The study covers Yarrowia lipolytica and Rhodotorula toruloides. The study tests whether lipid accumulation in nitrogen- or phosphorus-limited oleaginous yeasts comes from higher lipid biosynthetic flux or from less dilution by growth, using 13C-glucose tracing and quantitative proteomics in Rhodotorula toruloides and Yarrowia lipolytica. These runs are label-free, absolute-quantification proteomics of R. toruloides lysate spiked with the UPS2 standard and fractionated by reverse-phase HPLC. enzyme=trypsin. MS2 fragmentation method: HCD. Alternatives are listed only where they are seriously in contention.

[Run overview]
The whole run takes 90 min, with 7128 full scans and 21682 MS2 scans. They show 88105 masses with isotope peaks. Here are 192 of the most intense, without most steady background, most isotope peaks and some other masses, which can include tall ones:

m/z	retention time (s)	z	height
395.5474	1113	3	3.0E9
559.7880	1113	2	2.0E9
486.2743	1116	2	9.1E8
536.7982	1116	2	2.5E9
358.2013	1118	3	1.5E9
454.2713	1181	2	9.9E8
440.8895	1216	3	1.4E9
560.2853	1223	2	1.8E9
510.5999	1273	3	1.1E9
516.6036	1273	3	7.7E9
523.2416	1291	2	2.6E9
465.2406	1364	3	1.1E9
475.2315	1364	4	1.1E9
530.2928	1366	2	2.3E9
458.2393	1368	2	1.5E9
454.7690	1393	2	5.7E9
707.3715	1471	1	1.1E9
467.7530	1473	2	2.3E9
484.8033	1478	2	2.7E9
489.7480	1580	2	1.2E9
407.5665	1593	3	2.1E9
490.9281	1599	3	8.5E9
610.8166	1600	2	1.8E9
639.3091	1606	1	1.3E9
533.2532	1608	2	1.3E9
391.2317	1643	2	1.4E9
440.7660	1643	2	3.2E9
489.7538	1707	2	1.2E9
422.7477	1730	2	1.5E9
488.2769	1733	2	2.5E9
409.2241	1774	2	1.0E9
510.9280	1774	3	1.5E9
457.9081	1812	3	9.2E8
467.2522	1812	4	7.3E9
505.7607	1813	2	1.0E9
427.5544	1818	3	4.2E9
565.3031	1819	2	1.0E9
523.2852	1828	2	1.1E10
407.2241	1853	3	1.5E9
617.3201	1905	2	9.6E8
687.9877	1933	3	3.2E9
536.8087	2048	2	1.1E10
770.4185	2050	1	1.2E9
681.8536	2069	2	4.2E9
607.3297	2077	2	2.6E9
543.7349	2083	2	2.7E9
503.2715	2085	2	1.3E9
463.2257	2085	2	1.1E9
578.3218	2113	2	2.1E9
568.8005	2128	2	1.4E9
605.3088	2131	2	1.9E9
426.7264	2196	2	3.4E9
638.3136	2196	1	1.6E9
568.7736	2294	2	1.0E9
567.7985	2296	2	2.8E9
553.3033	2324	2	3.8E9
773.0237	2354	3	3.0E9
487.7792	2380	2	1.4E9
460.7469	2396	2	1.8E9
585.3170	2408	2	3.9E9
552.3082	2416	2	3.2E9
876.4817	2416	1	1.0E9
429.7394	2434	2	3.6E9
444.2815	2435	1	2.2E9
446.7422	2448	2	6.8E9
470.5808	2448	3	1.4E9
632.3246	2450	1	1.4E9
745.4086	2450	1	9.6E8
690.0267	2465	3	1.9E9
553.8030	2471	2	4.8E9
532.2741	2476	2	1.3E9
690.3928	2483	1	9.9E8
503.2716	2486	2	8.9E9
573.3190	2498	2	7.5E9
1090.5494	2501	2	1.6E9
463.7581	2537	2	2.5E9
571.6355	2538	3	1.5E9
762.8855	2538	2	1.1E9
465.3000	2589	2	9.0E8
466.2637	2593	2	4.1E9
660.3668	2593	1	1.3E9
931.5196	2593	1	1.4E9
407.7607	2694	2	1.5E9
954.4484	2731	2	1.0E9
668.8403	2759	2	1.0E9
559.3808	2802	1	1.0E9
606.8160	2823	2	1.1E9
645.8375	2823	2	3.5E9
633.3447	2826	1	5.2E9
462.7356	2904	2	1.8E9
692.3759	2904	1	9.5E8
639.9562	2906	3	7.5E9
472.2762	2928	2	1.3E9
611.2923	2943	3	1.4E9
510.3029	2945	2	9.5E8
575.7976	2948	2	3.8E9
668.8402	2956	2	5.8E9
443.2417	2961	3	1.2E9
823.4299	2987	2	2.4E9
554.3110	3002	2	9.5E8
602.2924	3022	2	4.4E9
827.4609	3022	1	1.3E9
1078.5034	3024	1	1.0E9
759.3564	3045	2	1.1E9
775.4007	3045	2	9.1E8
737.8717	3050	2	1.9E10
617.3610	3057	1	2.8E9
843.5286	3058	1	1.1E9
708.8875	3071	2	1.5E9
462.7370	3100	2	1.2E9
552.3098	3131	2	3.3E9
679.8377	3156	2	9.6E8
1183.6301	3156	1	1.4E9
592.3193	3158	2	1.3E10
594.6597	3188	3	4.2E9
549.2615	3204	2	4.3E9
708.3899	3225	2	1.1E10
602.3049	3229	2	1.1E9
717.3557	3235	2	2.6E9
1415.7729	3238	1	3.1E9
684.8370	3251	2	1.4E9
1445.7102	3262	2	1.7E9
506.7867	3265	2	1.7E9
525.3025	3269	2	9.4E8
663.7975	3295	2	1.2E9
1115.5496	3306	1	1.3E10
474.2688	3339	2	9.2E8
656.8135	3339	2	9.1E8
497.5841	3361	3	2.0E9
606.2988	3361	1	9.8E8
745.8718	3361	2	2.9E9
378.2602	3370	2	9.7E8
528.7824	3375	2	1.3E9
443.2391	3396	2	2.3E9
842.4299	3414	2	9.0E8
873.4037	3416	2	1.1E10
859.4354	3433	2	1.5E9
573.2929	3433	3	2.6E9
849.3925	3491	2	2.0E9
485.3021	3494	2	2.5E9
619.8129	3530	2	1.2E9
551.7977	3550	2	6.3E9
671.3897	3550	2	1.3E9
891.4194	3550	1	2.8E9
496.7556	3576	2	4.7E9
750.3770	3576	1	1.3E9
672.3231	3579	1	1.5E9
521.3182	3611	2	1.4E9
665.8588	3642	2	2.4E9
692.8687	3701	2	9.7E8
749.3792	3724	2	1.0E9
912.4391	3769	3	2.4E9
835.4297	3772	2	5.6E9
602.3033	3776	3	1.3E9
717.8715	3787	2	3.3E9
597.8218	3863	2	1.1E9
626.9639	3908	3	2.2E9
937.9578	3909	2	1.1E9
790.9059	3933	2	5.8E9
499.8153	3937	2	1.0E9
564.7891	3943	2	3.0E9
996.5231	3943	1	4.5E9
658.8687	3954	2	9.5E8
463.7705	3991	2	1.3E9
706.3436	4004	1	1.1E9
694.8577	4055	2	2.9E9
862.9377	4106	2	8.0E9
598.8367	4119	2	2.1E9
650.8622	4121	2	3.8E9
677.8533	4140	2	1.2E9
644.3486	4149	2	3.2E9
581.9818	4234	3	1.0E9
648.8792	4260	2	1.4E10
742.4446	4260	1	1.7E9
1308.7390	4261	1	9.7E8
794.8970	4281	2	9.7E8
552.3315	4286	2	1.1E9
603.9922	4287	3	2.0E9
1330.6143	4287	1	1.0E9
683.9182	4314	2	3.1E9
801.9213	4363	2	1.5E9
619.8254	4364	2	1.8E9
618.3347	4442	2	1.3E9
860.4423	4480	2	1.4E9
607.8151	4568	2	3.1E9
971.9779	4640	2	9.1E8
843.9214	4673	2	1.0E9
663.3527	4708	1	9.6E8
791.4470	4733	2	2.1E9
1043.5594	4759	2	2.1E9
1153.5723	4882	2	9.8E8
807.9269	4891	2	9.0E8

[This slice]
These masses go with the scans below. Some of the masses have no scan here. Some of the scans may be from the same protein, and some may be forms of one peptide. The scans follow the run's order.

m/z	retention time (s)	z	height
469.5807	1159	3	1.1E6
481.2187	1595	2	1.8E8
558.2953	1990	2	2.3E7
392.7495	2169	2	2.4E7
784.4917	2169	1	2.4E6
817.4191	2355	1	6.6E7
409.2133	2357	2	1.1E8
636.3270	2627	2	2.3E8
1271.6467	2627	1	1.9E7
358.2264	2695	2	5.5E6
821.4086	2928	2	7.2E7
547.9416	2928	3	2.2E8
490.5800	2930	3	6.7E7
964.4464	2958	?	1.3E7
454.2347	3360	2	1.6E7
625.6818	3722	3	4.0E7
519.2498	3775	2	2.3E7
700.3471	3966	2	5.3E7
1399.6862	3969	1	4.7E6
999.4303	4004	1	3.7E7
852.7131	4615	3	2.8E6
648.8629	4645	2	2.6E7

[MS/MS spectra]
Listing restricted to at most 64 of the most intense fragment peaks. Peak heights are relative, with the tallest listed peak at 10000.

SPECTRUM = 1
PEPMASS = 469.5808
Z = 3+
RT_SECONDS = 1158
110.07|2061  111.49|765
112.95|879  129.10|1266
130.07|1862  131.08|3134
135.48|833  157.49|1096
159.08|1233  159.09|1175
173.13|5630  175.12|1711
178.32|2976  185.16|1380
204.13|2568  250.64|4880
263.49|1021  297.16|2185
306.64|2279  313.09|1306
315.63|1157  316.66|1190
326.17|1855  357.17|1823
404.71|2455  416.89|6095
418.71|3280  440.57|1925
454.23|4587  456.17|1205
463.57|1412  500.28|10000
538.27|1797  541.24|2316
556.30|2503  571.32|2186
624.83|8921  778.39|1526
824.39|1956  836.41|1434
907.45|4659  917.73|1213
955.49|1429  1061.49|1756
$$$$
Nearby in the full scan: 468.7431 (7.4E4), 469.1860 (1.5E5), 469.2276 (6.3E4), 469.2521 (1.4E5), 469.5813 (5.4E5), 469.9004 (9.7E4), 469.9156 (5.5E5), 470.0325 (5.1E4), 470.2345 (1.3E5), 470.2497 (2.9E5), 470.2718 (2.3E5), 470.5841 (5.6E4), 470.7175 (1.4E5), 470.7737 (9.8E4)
Annotation:
m/z 204.13: y2
m/z 500.28: y5
m/z 250.64: y5^2
m/z 571.32: y6
m/z 955.49: y9
m/z 556.30: y10^2
m/z 624.83: y11^2
m/z 416.89: y11^3
m/z 159.08: b2
m/z 836.41: b7
m/z 418.71: b7^2
m/z 907.45: b8
m/z 454.23: b8^2
m/z 538.27: b10^2
m/z 129.10: y1-18
m/z 316.66: b6-18^2
m/z 131.08: a2
m/z 463.57: parent-18^3
m/z 297.16: internal PAQ
m/z 110.07: immonium H
m/z 159.09: immonium W
Rank 1: SAHRPTWAPAQGK (prob. 0.99)

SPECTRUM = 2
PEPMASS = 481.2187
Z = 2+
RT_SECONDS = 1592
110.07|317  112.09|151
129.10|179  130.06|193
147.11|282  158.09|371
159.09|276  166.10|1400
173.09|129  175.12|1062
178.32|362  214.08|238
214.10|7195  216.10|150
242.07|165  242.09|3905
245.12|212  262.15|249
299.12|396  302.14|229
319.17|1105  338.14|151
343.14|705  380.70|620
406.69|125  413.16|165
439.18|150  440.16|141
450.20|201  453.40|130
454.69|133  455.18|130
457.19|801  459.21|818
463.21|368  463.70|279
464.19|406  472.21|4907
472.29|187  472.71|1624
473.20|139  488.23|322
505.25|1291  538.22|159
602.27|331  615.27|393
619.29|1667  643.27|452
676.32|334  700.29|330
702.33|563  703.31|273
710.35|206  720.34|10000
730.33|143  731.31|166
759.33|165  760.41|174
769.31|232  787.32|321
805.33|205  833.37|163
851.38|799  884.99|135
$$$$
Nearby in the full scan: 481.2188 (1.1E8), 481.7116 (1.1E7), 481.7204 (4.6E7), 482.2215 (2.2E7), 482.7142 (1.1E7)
Annotation: none made
Rank 1: unassigned

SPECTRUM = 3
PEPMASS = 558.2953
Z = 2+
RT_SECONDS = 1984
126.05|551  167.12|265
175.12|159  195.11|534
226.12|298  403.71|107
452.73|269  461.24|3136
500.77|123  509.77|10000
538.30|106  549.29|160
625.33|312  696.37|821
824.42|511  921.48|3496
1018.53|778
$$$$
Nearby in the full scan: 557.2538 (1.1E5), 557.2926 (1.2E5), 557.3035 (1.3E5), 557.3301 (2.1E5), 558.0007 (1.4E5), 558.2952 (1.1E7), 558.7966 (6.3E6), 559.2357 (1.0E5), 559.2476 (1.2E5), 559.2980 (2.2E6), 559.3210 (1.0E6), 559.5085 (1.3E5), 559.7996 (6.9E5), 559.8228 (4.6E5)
Annotation:
m/z 175.12: y1
m/z 538.30: y4
m/z 625.33: y5
m/z 696.37: y6
m/z 824.42: y7
m/z 921.48: y8
m/z 461.24: y8^2
m/z 1018.53: y9
m/z 509.77: y9^2
m/z 195.11: b2
m/z 403.71: y7-18^2
m/z 452.73: y8-17^2
m/z 500.77: y9-18^2
m/z 167.12: a2
m/z 549.29: parent-18^2
m/z 226.12: internal PQ
Rank 1: PPPQASYLSR (prob. 0.99)

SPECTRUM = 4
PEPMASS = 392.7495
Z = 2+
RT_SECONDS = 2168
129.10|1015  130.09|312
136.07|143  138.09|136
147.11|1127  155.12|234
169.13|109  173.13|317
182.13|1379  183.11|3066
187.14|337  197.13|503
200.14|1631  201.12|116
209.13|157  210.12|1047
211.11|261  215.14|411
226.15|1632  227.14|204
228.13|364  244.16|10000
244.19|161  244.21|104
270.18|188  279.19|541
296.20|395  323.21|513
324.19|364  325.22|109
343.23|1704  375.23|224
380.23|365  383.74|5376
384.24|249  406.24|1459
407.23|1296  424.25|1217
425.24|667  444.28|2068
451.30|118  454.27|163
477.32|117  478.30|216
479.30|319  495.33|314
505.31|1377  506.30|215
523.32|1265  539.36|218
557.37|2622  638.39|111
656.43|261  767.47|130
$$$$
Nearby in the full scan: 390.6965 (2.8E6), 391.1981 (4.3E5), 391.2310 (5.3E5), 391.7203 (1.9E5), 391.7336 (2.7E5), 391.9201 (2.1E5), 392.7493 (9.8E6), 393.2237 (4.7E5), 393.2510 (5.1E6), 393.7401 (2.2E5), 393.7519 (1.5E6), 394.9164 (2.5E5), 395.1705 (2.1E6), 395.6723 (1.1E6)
Annotation:
m/z 147.11: y1
m/z 244.16: y2
m/z 343.23: y3
m/z 444.28: y4
m/z 557.37: y5
m/z 279.19: y5^2
m/z 656.43: y6
m/z 228.13: b2
m/z 638.39: b6
m/z 129.10: y1-18
m/z 130.09: y1-17
m/z 226.15: y2-18
m/z 227.14: y2-17
m/z 325.22: y3-18
m/z 539.36: y5-18
m/z 270.18: y5-18^2
m/z 210.12: b2-18
m/z 211.11: b2-17
m/z 323.21: b3-18
m/z 324.19: b3-17
m/z 424.25: b4-18
m/z 425.24: b4-17
m/z 523.32: b5-18
m/z 200.14: a2
m/z 383.74: parent-18^2
m/z 384.24: parent-17^2
m/z 169.13: internal VP-28
m/z 173.13: internal TV-28
m/z 183.11: internal TV-18
m/z 187.14: internal LT-28
m/z 197.13: internal VP
m/z 201.12: internal TV
m/z 215.14: internal LT
Rank 1: QVLTVPK (prob. 0.99)

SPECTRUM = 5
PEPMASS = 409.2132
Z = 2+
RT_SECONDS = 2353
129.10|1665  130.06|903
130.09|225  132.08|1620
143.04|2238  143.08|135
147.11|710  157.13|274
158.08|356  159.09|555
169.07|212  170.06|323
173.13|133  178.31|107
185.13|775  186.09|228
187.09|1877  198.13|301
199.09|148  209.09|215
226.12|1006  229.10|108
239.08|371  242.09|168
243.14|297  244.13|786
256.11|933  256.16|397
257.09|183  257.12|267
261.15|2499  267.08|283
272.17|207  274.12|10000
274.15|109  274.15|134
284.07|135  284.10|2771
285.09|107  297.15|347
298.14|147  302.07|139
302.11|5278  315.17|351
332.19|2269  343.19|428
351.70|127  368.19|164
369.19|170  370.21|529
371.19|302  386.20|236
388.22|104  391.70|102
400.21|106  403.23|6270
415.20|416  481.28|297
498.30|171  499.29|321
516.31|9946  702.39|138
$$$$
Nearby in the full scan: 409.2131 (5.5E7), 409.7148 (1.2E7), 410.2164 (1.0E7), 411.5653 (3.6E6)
Annotation:
m/z 147.11: y1
m/z 261.15: y2
m/z 332.19: y3
m/z 403.23: y4
m/z 516.31: y5
m/z 702.39: y6
m/z 351.70: y6^2
m/z 302.11: b2
m/z 415.20: b3
m/z 129.10: y1-18
m/z 130.09: y1-17
m/z 243.14: y2-18
m/z 244.13: y2-17
m/z 315.17: y3-17
m/z 386.20: y4-17
m/z 499.29: y5-17
m/z 343.19: y6-17^2
m/z 284.10: b2-18
m/z 274.12: a2
m/z 400.21: parent-18^2
m/z 143.08: internal AA
m/z 157.13: internal LA-28
m/z 185.13: internal LA
m/z 186.09: internal AN
m/z 256.16: internal LAA
m/z 257.12: internal AAN
m/z 370.21: internal LAAN
m/z 159.09: immonium W
Rank 1: DWLAANK (prob. 0.99)

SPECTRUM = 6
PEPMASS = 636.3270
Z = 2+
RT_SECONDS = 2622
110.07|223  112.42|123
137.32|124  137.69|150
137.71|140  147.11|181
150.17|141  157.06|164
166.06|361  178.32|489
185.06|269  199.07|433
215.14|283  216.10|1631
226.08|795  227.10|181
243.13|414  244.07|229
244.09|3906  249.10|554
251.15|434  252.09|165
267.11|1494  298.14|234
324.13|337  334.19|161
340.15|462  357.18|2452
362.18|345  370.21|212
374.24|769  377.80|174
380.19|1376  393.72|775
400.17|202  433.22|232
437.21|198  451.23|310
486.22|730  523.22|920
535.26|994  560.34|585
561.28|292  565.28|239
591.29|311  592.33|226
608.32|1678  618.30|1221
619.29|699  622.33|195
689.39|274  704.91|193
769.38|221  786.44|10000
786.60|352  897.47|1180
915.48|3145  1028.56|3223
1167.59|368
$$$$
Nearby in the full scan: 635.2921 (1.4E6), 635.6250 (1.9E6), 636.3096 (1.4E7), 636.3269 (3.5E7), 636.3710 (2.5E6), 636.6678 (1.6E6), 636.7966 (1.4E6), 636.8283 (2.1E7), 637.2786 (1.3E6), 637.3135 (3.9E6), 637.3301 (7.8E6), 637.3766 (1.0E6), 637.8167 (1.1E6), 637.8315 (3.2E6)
Annotation:
m/z 147.11: y1
m/z 374.24: y4
m/z 560.34: y6
m/z 689.39: y7
m/z 786.44: y8
m/z 393.72: y8^2
m/z 915.48: y9
m/z 1028.56: y10
m/z 244.09: b2
m/z 357.18: b3
m/z 486.22: b4
m/z 897.47: y9-18
m/z 226.08: b2-18
m/z 340.15: b3-17
m/z 216.10: a2
m/z 215.14: internal EL-28
m/z 227.10: internal EP
m/z 243.13: internal EL
Rank 1: NELEPESVGGIK (prob. 0.99)

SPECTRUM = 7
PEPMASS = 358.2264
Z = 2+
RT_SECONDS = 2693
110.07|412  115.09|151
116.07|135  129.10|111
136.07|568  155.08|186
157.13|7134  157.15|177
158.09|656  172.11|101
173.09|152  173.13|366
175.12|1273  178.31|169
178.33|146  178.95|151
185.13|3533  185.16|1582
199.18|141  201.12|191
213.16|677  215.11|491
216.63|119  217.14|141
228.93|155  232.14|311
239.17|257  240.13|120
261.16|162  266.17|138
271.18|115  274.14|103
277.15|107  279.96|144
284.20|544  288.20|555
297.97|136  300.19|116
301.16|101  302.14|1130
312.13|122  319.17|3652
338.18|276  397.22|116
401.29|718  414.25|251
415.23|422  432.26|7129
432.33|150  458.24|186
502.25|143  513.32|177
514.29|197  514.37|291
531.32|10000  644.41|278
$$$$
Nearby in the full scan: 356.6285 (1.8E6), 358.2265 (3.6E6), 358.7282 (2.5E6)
Annotation:
m/z 175.12: y1
m/z 288.20: y2
m/z 432.26: y4
m/z 216.63: y4^2
m/z 531.32: y5
m/z 266.17: y5^2
m/z 644.41: y6
m/z 185.13: b2
m/z 284.20: b3
m/z 158.09: y1-17
m/z 271.18: y2-17
m/z 414.25: y4-18
m/z 415.23: y4-17
m/z 513.32: y5-18
m/z 514.29: y5-17
m/z 157.13: a2
m/z 185.16: internal IV-28
m/z 213.16: internal IV
m/z 300.19: internal IVS
Rank 1: AIVSGLR (prob. 0.65)

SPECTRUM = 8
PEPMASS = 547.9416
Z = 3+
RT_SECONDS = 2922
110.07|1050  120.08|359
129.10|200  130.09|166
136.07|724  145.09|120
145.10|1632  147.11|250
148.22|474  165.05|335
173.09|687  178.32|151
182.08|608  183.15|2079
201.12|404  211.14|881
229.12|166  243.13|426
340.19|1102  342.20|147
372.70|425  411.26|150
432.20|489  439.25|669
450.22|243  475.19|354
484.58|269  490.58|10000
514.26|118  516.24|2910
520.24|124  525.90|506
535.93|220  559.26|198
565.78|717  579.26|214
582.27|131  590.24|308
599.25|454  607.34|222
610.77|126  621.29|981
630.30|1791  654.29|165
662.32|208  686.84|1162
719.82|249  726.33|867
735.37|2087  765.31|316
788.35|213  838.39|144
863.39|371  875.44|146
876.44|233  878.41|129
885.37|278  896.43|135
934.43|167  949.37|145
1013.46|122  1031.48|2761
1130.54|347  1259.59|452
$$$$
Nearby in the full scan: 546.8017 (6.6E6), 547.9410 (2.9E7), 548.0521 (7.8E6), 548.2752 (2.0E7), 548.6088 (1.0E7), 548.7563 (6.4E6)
Annotation:
m/z 147.11: y1
m/z 450.22: y4
m/z 579.26: y5
m/z 726.33: y6
m/z 863.39: y7
m/z 432.20: y7^2
m/z 934.43: y8
m/z 1031.48: y9
m/z 516.24: y9^2
m/z 1130.54: y10
m/z 565.78: y10^2
m/z 1259.59: y11
m/z 630.30: y11^2
m/z 686.84: y12^2
m/z 735.37: y13^2
m/z 490.58: y13^3
m/z 514.26: y14^3
m/z 173.09: b2
m/z 129.10: y1-18
m/z 130.09: y1-17
m/z 1013.46: y9-18
m/z 621.29: y11-18^2
m/z 145.10: a2
m/z 183.15: internal PL-28
m/z 211.14: internal PL
m/z 243.13: internal LE
m/z 340.19: internal PLE
m/z 342.20: internal LEV
m/z 439.25: internal PLEV
m/z 582.27: internal PAHFE
m/z 607.34: internal PLEVPA
m/z 110.07: immonium H
m/z 120.08: immonium F
Rank 1: TAPLEVPAHFESTDK (prob. 0.50); alternatively TAPIEVPAHFESTDK (prob. 0.50)
Leucine and isoleucine cannot be told apart here.

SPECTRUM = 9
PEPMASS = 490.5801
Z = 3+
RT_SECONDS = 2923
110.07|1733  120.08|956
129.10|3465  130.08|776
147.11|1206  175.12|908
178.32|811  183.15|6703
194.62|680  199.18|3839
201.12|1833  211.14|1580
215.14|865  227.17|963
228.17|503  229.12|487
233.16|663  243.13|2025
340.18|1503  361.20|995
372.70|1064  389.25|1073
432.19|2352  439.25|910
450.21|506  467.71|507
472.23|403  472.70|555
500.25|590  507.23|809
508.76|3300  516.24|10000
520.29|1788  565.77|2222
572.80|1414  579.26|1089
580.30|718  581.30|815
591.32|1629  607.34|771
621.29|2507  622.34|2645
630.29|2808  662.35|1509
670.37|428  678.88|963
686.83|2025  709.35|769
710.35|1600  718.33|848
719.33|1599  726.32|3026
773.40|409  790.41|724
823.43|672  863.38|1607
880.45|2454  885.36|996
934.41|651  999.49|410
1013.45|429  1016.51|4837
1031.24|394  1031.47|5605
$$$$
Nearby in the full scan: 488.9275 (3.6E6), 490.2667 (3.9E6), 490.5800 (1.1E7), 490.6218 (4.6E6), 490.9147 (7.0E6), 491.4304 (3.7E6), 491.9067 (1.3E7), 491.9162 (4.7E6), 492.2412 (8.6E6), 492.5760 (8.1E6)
Annotation:
m/z 147.11: y1
m/z 450.21: y4
m/z 579.26: y5
m/z 726.32: y6
m/z 863.38: y7
m/z 432.19: y7^2
m/z 934.41: y8
m/z 467.71: y8^2
m/z 1031.47: y9
m/z 516.24: y9^2
m/z 565.77: y10^2
m/z 630.29: y11^2
m/z 686.83: y12^2
m/z 211.14: b2
m/z 340.18: b3
m/z 439.25: b4
m/z 607.34: b6
m/z 372.70: b7^2
m/z 129.10: y1-18
m/z 130.08: y1-17
m/z 1013.45: y9-18
m/z 507.23: y9-18^2
m/z 621.29: y11-18^2
m/z 183.15: a2
m/z 201.12: internal EV-28
m/z 215.14: internal IE-28
m/z 229.12: internal EV
m/z 243.13: internal IE
m/z 110.07: immonium H
m/z 120.08: immonium F
Rank 1: PIEVPAHFESTDK (prob. 0.65); alternatively PLEVPAHFESTDK (prob. 0.30)
Leucine and isoleucine cannot be told apart here.

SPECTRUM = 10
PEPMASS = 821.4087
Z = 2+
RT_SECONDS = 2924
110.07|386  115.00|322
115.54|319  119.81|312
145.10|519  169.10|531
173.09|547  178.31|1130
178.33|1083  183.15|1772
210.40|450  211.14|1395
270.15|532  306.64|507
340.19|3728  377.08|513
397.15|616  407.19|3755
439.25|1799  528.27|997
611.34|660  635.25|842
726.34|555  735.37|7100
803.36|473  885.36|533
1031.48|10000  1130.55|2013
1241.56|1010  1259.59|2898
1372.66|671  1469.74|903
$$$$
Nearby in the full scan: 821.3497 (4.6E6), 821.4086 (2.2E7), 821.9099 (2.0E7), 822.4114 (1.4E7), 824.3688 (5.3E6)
Annotation:
m/z 726.34: y6
m/z 1031.48: y9
m/z 1130.55: y10
m/z 1259.59: y11
m/z 1372.66: y12
m/z 1469.74: y13
m/z 735.37: y13^2
m/z 173.09: b2
m/z 270.15: b3
m/z 611.34: b6
m/z 1241.56: y11-18
m/z 145.10: a2
m/z 169.10: internal AP
m/z 183.15: internal PL-28
m/z 211.14: internal PL
m/z 340.19: internal PLE
m/z 439.25: internal PLEV
m/z 110.07: immonium H
Rank 1: TAPLEVPAHFESTDK (prob. 0.45); alternatively TAPIEVPAHFESTDK (prob. 0.45)
Leucine and isoleucine cannot be told apart here.

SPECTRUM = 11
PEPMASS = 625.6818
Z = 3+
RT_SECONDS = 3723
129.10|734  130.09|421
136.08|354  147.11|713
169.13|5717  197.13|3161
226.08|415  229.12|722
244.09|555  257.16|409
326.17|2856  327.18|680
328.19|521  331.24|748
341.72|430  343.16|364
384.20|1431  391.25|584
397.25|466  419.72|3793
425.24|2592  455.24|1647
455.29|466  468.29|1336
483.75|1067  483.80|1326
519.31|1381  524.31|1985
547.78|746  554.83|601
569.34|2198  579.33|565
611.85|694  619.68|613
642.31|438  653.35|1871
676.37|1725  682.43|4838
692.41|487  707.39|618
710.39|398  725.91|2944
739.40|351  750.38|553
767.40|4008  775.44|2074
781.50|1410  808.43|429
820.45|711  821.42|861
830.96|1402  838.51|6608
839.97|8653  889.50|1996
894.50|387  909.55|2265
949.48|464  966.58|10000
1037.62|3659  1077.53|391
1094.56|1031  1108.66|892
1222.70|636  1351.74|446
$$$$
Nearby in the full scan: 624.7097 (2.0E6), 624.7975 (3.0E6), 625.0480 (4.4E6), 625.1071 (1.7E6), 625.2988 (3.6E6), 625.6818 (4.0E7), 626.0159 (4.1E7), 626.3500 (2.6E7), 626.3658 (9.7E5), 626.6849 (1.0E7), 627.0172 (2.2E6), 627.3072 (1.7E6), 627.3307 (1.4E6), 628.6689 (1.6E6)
Annotation:
m/z 147.11: y1
m/z 331.24: y3
m/z 468.29: y4
m/z 569.34: y5
m/z 682.43: y6
m/z 341.72: y6^2
m/z 781.50: y7
m/z 391.25: y7^2
m/z 838.51: y8
m/z 909.55: y9
m/z 966.58: y10
m/z 483.80: y10^2
m/z 1037.62: y11
m/z 519.31: y11^2
m/z 1108.66: y12
m/z 554.83: y12^2
m/z 1222.70: y13
m/z 611.85: y13^2
m/z 1351.74: y14
m/z 676.37: y14^2
m/z 725.91: y15^2
m/z 775.44: y16^2
m/z 839.97: y17^2
m/z 889.50: y18^2
m/z 197.13: b2
m/z 326.17: b3
m/z 425.24: b4
m/z 524.31: b5
m/z 653.35: b6
m/z 767.40: b7
m/z 1094.56: b12
m/z 808.43: b17^2
m/z 129.10: y1-18
m/z 130.09: y1-17
m/z 830.96: y17-18^2
m/z 750.38: b7-17
m/z 821.42: b8-17
m/z 949.48: b10-17
m/z 1077.53: b12-17
m/z 169.13: a2
m/z 397.25: a4
m/z 619.68: parent-18^3
m/z 226.08: internal EN-18
m/z 229.12: internal VE
m/z 244.09: internal EN
m/z 343.16: internal VEN
Rank 1: PVEVVENAAGAGVLTHALK (prob. 0.99)

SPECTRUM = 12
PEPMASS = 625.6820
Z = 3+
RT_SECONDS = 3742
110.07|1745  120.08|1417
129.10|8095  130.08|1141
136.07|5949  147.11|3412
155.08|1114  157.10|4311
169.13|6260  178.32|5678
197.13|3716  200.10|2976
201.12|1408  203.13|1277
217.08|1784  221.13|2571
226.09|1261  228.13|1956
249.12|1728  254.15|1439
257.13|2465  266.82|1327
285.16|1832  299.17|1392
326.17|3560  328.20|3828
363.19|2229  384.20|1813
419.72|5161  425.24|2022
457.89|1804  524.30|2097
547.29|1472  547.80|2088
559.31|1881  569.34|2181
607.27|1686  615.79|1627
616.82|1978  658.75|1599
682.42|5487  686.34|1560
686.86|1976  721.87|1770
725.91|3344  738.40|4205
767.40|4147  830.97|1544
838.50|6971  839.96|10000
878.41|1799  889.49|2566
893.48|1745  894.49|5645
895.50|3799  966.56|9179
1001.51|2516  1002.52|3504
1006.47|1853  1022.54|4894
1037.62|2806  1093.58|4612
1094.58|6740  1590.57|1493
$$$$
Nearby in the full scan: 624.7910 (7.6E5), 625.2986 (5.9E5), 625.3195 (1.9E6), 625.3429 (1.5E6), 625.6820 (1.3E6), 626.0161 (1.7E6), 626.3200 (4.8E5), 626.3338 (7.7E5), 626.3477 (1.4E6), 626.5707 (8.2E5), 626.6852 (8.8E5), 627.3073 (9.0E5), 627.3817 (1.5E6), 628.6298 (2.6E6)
Same precursor as scan 11 and at about the same time. The peaks in common include that scan's y5, y6, y8, y10, y11, y15^2, y17^2 and y18^2.
Annotation:
m/z 147.11: y1
m/z 569.34: y5
m/z 682.42: y6
m/z 838.50: y8
m/z 966.56: y10
m/z 1037.62: y11
m/z 725.91: y15^2
m/z 839.96: y17^2
m/z 889.49: y18^2
m/z 197.13: b2
m/z 326.17: b3
m/z 425.24: b4
m/z 524.30: b5
m/z 767.40: b7
m/z 129.10: y1-18
m/z 130.08: y1-17
m/z 830.97: y17-18^2
m/z 169.13: a2
m/z 200.10: internal AAG
m/z 228.13: internal AGV
m/z 257.13: internal NAA
m/z 285.16: internal GAGV
m/z 110.07: immonium H
Rank 1: PVEVVENAAGAGVLTHALK (prob. 0.99)

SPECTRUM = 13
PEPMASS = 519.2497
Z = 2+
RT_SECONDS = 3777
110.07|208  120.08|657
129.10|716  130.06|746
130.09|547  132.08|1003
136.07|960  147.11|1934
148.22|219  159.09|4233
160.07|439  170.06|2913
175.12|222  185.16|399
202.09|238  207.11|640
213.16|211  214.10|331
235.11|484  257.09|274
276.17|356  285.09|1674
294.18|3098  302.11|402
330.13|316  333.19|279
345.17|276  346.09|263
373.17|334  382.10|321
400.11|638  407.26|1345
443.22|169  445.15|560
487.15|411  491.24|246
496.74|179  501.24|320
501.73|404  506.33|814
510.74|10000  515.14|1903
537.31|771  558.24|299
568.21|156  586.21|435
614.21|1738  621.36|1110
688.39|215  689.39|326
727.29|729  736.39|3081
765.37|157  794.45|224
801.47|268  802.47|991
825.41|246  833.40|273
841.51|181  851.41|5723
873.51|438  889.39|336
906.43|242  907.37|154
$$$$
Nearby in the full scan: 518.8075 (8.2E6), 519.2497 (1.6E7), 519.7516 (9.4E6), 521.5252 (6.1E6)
Annotation:
m/z 147.11: y1
m/z 294.18: y2
m/z 407.26: y3
m/z 506.33: y4
m/z 621.36: y5
m/z 736.39: y6
m/z 851.41: y7
m/z 302.11: b2
m/z 129.10: y1-18
m/z 130.09: y1-17
m/z 276.17: y2-18
m/z 833.40: y7-18
m/z 510.74: parent-17^2
m/z 185.16: internal VI-28
m/z 213.16: internal VI
m/z 330.13: internal DDV
m/z 346.09: internal DDD
m/z 443.22: internal DDVI
m/z 445.15: internal DDDV
m/z 120.08: immonium F
m/z 159.09: immonium W
Rank 1: WDDDVIFK (prob. 0.99)

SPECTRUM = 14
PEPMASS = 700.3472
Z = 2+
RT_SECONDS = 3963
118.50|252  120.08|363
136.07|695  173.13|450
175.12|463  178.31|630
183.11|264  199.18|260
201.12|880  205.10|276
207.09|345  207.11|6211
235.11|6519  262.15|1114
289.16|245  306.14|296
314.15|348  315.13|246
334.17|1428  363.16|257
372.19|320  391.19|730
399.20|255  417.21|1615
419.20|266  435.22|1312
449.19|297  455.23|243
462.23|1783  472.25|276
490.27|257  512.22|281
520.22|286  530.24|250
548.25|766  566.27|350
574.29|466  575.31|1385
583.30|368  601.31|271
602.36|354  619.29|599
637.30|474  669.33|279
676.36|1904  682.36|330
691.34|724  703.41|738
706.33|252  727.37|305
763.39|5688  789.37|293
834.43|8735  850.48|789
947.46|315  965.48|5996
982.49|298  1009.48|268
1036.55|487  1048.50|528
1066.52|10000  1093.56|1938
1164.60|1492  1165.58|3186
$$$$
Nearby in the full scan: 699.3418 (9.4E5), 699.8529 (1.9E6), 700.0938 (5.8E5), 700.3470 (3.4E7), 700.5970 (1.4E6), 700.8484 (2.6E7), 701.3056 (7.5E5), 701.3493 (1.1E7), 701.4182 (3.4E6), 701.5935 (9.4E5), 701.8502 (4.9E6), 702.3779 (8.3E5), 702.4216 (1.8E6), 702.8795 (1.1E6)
Annotation:
m/z 175.12: y1
m/z 262.15: y2
m/z 391.19: y3
m/z 462.23: y4
m/z 575.31: y5
m/z 676.36: y6
m/z 763.39: y7
m/z 834.43: y8
m/z 965.48: y9
m/z 1066.52: y10
m/z 1165.58: y11
m/z 583.30: y11^2
m/z 235.11: b2
m/z 334.17: b3
m/z 435.22: b4
m/z 566.27: b5
m/z 637.30: b6
m/z 947.46: y9-18
m/z 1048.50: y10-18
m/z 574.29: y11-18^2
m/z 417.21: b4-18
m/z 548.25: b5-18
m/z 619.29: b6-18
m/z 706.33: b7-18
m/z 207.11: a2
m/z 691.34: parent-18^2
m/z 173.13: internal VT-28
m/z 183.11: internal VT-18
m/z 201.12: internal VT
m/z 120.08: immonium F
Rank 1: SFVTMASTIAESR (prob. 0.99)

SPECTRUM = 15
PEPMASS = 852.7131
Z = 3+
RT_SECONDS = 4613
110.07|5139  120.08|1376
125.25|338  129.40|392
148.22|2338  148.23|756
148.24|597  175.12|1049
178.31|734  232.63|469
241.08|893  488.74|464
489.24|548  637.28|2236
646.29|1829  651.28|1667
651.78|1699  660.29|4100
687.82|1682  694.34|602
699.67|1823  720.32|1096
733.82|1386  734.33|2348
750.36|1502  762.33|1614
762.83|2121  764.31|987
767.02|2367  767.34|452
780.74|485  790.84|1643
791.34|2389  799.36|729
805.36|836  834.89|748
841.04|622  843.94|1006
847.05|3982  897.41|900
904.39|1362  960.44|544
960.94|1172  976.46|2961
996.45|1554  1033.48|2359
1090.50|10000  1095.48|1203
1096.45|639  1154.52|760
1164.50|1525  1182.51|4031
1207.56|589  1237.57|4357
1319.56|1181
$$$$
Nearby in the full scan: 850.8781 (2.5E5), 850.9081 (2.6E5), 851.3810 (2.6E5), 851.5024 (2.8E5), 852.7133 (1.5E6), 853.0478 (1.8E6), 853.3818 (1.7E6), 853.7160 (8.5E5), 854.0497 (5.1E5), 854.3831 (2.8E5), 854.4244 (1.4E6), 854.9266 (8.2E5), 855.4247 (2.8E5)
Annotation:
m/z 175.12: y1
m/z 637.28: y5
m/z 750.36: y6
m/z 976.46: y8
m/z 488.74: y8^2
m/z 1033.48: y9
m/z 1090.50: y10
m/z 1237.57: y11
m/z 687.82: y12^2
m/z 764.31: b6
m/z 1095.48: b9
m/z 1182.51: b10
m/z 1319.56: b11
m/z 660.29: b11^2
m/z 733.82: b12^2
m/z 762.33: b13^2
m/z 790.84: b14^2
m/z 960.44: b17^2
m/z 241.08: b2-18
m/z 1164.50: b10-18
m/z 651.28: b11-18^2
m/z 651.78: b11-17^2
m/z 847.05: parent-17^3
m/z 110.07: immonium H
m/z 120.08: immonium F
m/z 489.24: y8^2 13C
m/z 734.33: b12^2 13C
m/z 762.83: b13^2 13C
m/z 791.34: b14^2 13C
m/z 960.94: b17^2 13C
Rank 1: [Acetyl]-TDSDFRPSFSHFGGPEIAMMER (prob. 0.90)

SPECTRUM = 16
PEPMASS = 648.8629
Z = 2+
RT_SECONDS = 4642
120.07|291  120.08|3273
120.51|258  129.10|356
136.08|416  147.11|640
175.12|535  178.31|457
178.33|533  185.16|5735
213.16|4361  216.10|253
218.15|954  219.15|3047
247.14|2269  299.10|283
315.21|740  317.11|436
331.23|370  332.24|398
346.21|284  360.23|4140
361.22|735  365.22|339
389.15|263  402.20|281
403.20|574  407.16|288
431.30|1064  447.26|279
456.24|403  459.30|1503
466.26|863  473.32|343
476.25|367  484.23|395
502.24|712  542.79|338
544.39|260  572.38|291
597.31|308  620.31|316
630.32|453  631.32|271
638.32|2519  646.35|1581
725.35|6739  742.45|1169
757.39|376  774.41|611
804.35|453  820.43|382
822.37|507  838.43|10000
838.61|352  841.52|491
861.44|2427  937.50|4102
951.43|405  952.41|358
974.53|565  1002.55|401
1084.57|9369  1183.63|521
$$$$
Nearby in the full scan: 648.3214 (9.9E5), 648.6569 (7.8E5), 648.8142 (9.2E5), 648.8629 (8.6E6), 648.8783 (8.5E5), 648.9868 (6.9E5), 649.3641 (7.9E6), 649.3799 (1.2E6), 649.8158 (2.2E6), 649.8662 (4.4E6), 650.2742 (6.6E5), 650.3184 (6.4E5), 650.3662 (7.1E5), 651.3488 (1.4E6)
Annotation:
m/z 147.11: y1
m/z 218.15: y2
m/z 365.22: y3
m/z 466.26: y4
m/z 638.32: y6
m/z 725.35: y7
m/z 838.43: y8
m/z 937.50: y9
m/z 1084.57: y10
m/z 542.79: y10^2
m/z 1183.63: y11
m/z 213.16: b2
m/z 360.23: b3
m/z 459.30: b4
m/z 572.38: b5
m/z 129.10: y1-18
m/z 620.31: y6-18
m/z 185.16: a2
m/z 431.30: a4
m/z 544.39: a5
m/z 219.15: internal VF-28
m/z 247.14: internal VF
m/z 346.21: internal VFV
m/z 447.26: internal FVLS
m/z 120.08: immonium F
Rank 1: LVFVLSGDTFAK (prob. 0.99)

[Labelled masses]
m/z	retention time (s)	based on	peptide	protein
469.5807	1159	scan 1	SAHRPTWAPAQGK	BY PROTMAP: gi|472587117|gb|EMS24616.1| protein CWC15 [Rhodosporidium toruloides NP11] gi|647394697|emb|CDR35930.1| RHTO0S01e10396g1_1 [Rhodosporidium toruloides] (A0A0K3C9S2)
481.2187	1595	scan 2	unassigned	-
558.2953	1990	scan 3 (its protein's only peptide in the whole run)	PPPQASYLSR	RHTO0S01e16380g1_1 (A0A061ALH4) (rests on one peptide)
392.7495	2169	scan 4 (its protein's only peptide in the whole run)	QVLTVPK	Cleavage and polyadenylation specificity factor subunit 5 (A0A2T0A3Y7) (rests on one peptide)
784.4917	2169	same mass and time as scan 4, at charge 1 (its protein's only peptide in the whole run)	QVLTVPK	Cleavage and polyadenylation specificity factor subunit 5 (A0A2T0A3Y7) (rests on one peptide)
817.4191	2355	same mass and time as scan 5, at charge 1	DWLAANK	Mitochondrial carrier protein, tricarboxylate carrier (A0A511K838)
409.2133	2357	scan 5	DWLAANK	Mitochondrial carrier protein, tricarboxylate carrier (A0A511K838)
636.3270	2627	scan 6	NELEPESVGGIK	NAD(P)-binding protein (A0A2T0A4L0)
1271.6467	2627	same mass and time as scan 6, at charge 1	NELEPESVGGIK	NAD(P)-binding protein (A0A2T0A4L0)
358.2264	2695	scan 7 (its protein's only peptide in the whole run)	AIVSGLR (uncertain)	Uncharacterized protein (A0A1D8NF23), if the peptide is right (rests on one peptide)
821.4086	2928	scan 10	TAPLEVPAHFESTDK (I or L uncertain)	Putative UbiE/COQ5 family methyltransferase (A0A2T0AIF7)
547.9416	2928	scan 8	TAPLEVPAHFESTDK (I or L uncertain)	Putative UbiE/COQ5 family methyltransferase (A0A2T0AIF7)
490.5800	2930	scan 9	PIEVPAHFESTDK (I or L uncertain)	Putative UbiE/COQ5 family methyltransferase (A0A2T0AIF7)
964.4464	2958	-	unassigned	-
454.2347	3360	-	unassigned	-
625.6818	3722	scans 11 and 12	PVEVVENAAGAGVLTHALK	Putative UbiE/COQ5 family methyltransferase (A0A2T0AIF7)
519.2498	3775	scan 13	WDDDVIFK	BY PROTMAP: gi|472587117|gb|EMS24616.1| protein CWC15 [Rhodosporidium toruloides NP11] gi|647394697|emb|CDR35930.1| RHTO0S01e10396g1_1 [Rhodosporidium toruloides] (A0A0K3C9S2)
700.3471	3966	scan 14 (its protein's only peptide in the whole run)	SFVTMASTIAESR	Uncharacterized protein (A0A0K3CF08) (rests on one peptide)
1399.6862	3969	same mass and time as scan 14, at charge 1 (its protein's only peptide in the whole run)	SFVTMASTIAESR	Uncharacterized protein (A0A0K3CF08) (rests on one peptide)
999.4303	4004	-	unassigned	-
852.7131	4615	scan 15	[Acetyl]-TDSDFRPSFSHFGGPEIAMMER	Putative UbiE/COQ5 family methyltransferase (A0A2T0AIF7)
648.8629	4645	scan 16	LVFVLSGDTFAK	NAD(P)-binding protein (A0A2T0A4L0)

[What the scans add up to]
- Scans 1 and 13: 2 peptides of BY PROTMAP: gi|472587117|gb|EMS24616.1| protein CWC15 [Rhodosporidium toruloides NP11] gi|647394697|emb|CDR35930.1| RHTO0S01e10396g1_1 [Rhodosporidium toruloides] (FGENESH: predicted gene_2.427, A0A0K3C9S2). These scans cover residues 3-15 and 232-239 of its 292 residues.
- Scans 6 and 16: 2 peptides of NAD(P)-binding protein (AAT19DRAFT_15698, A0A2T0A4L0). These scans cover residues 145-156 and 331-342 of its 347 residues.
- Scans 8, 9, 10, 11, 12 and 15: 4 peptides of Putative UbiE/COQ5 family methyltransferase (AAT19DRAFT_8873, A0A2T0AIF7). These scans cover residues 27-48, 74-92 and 228-242 of its 292 residues.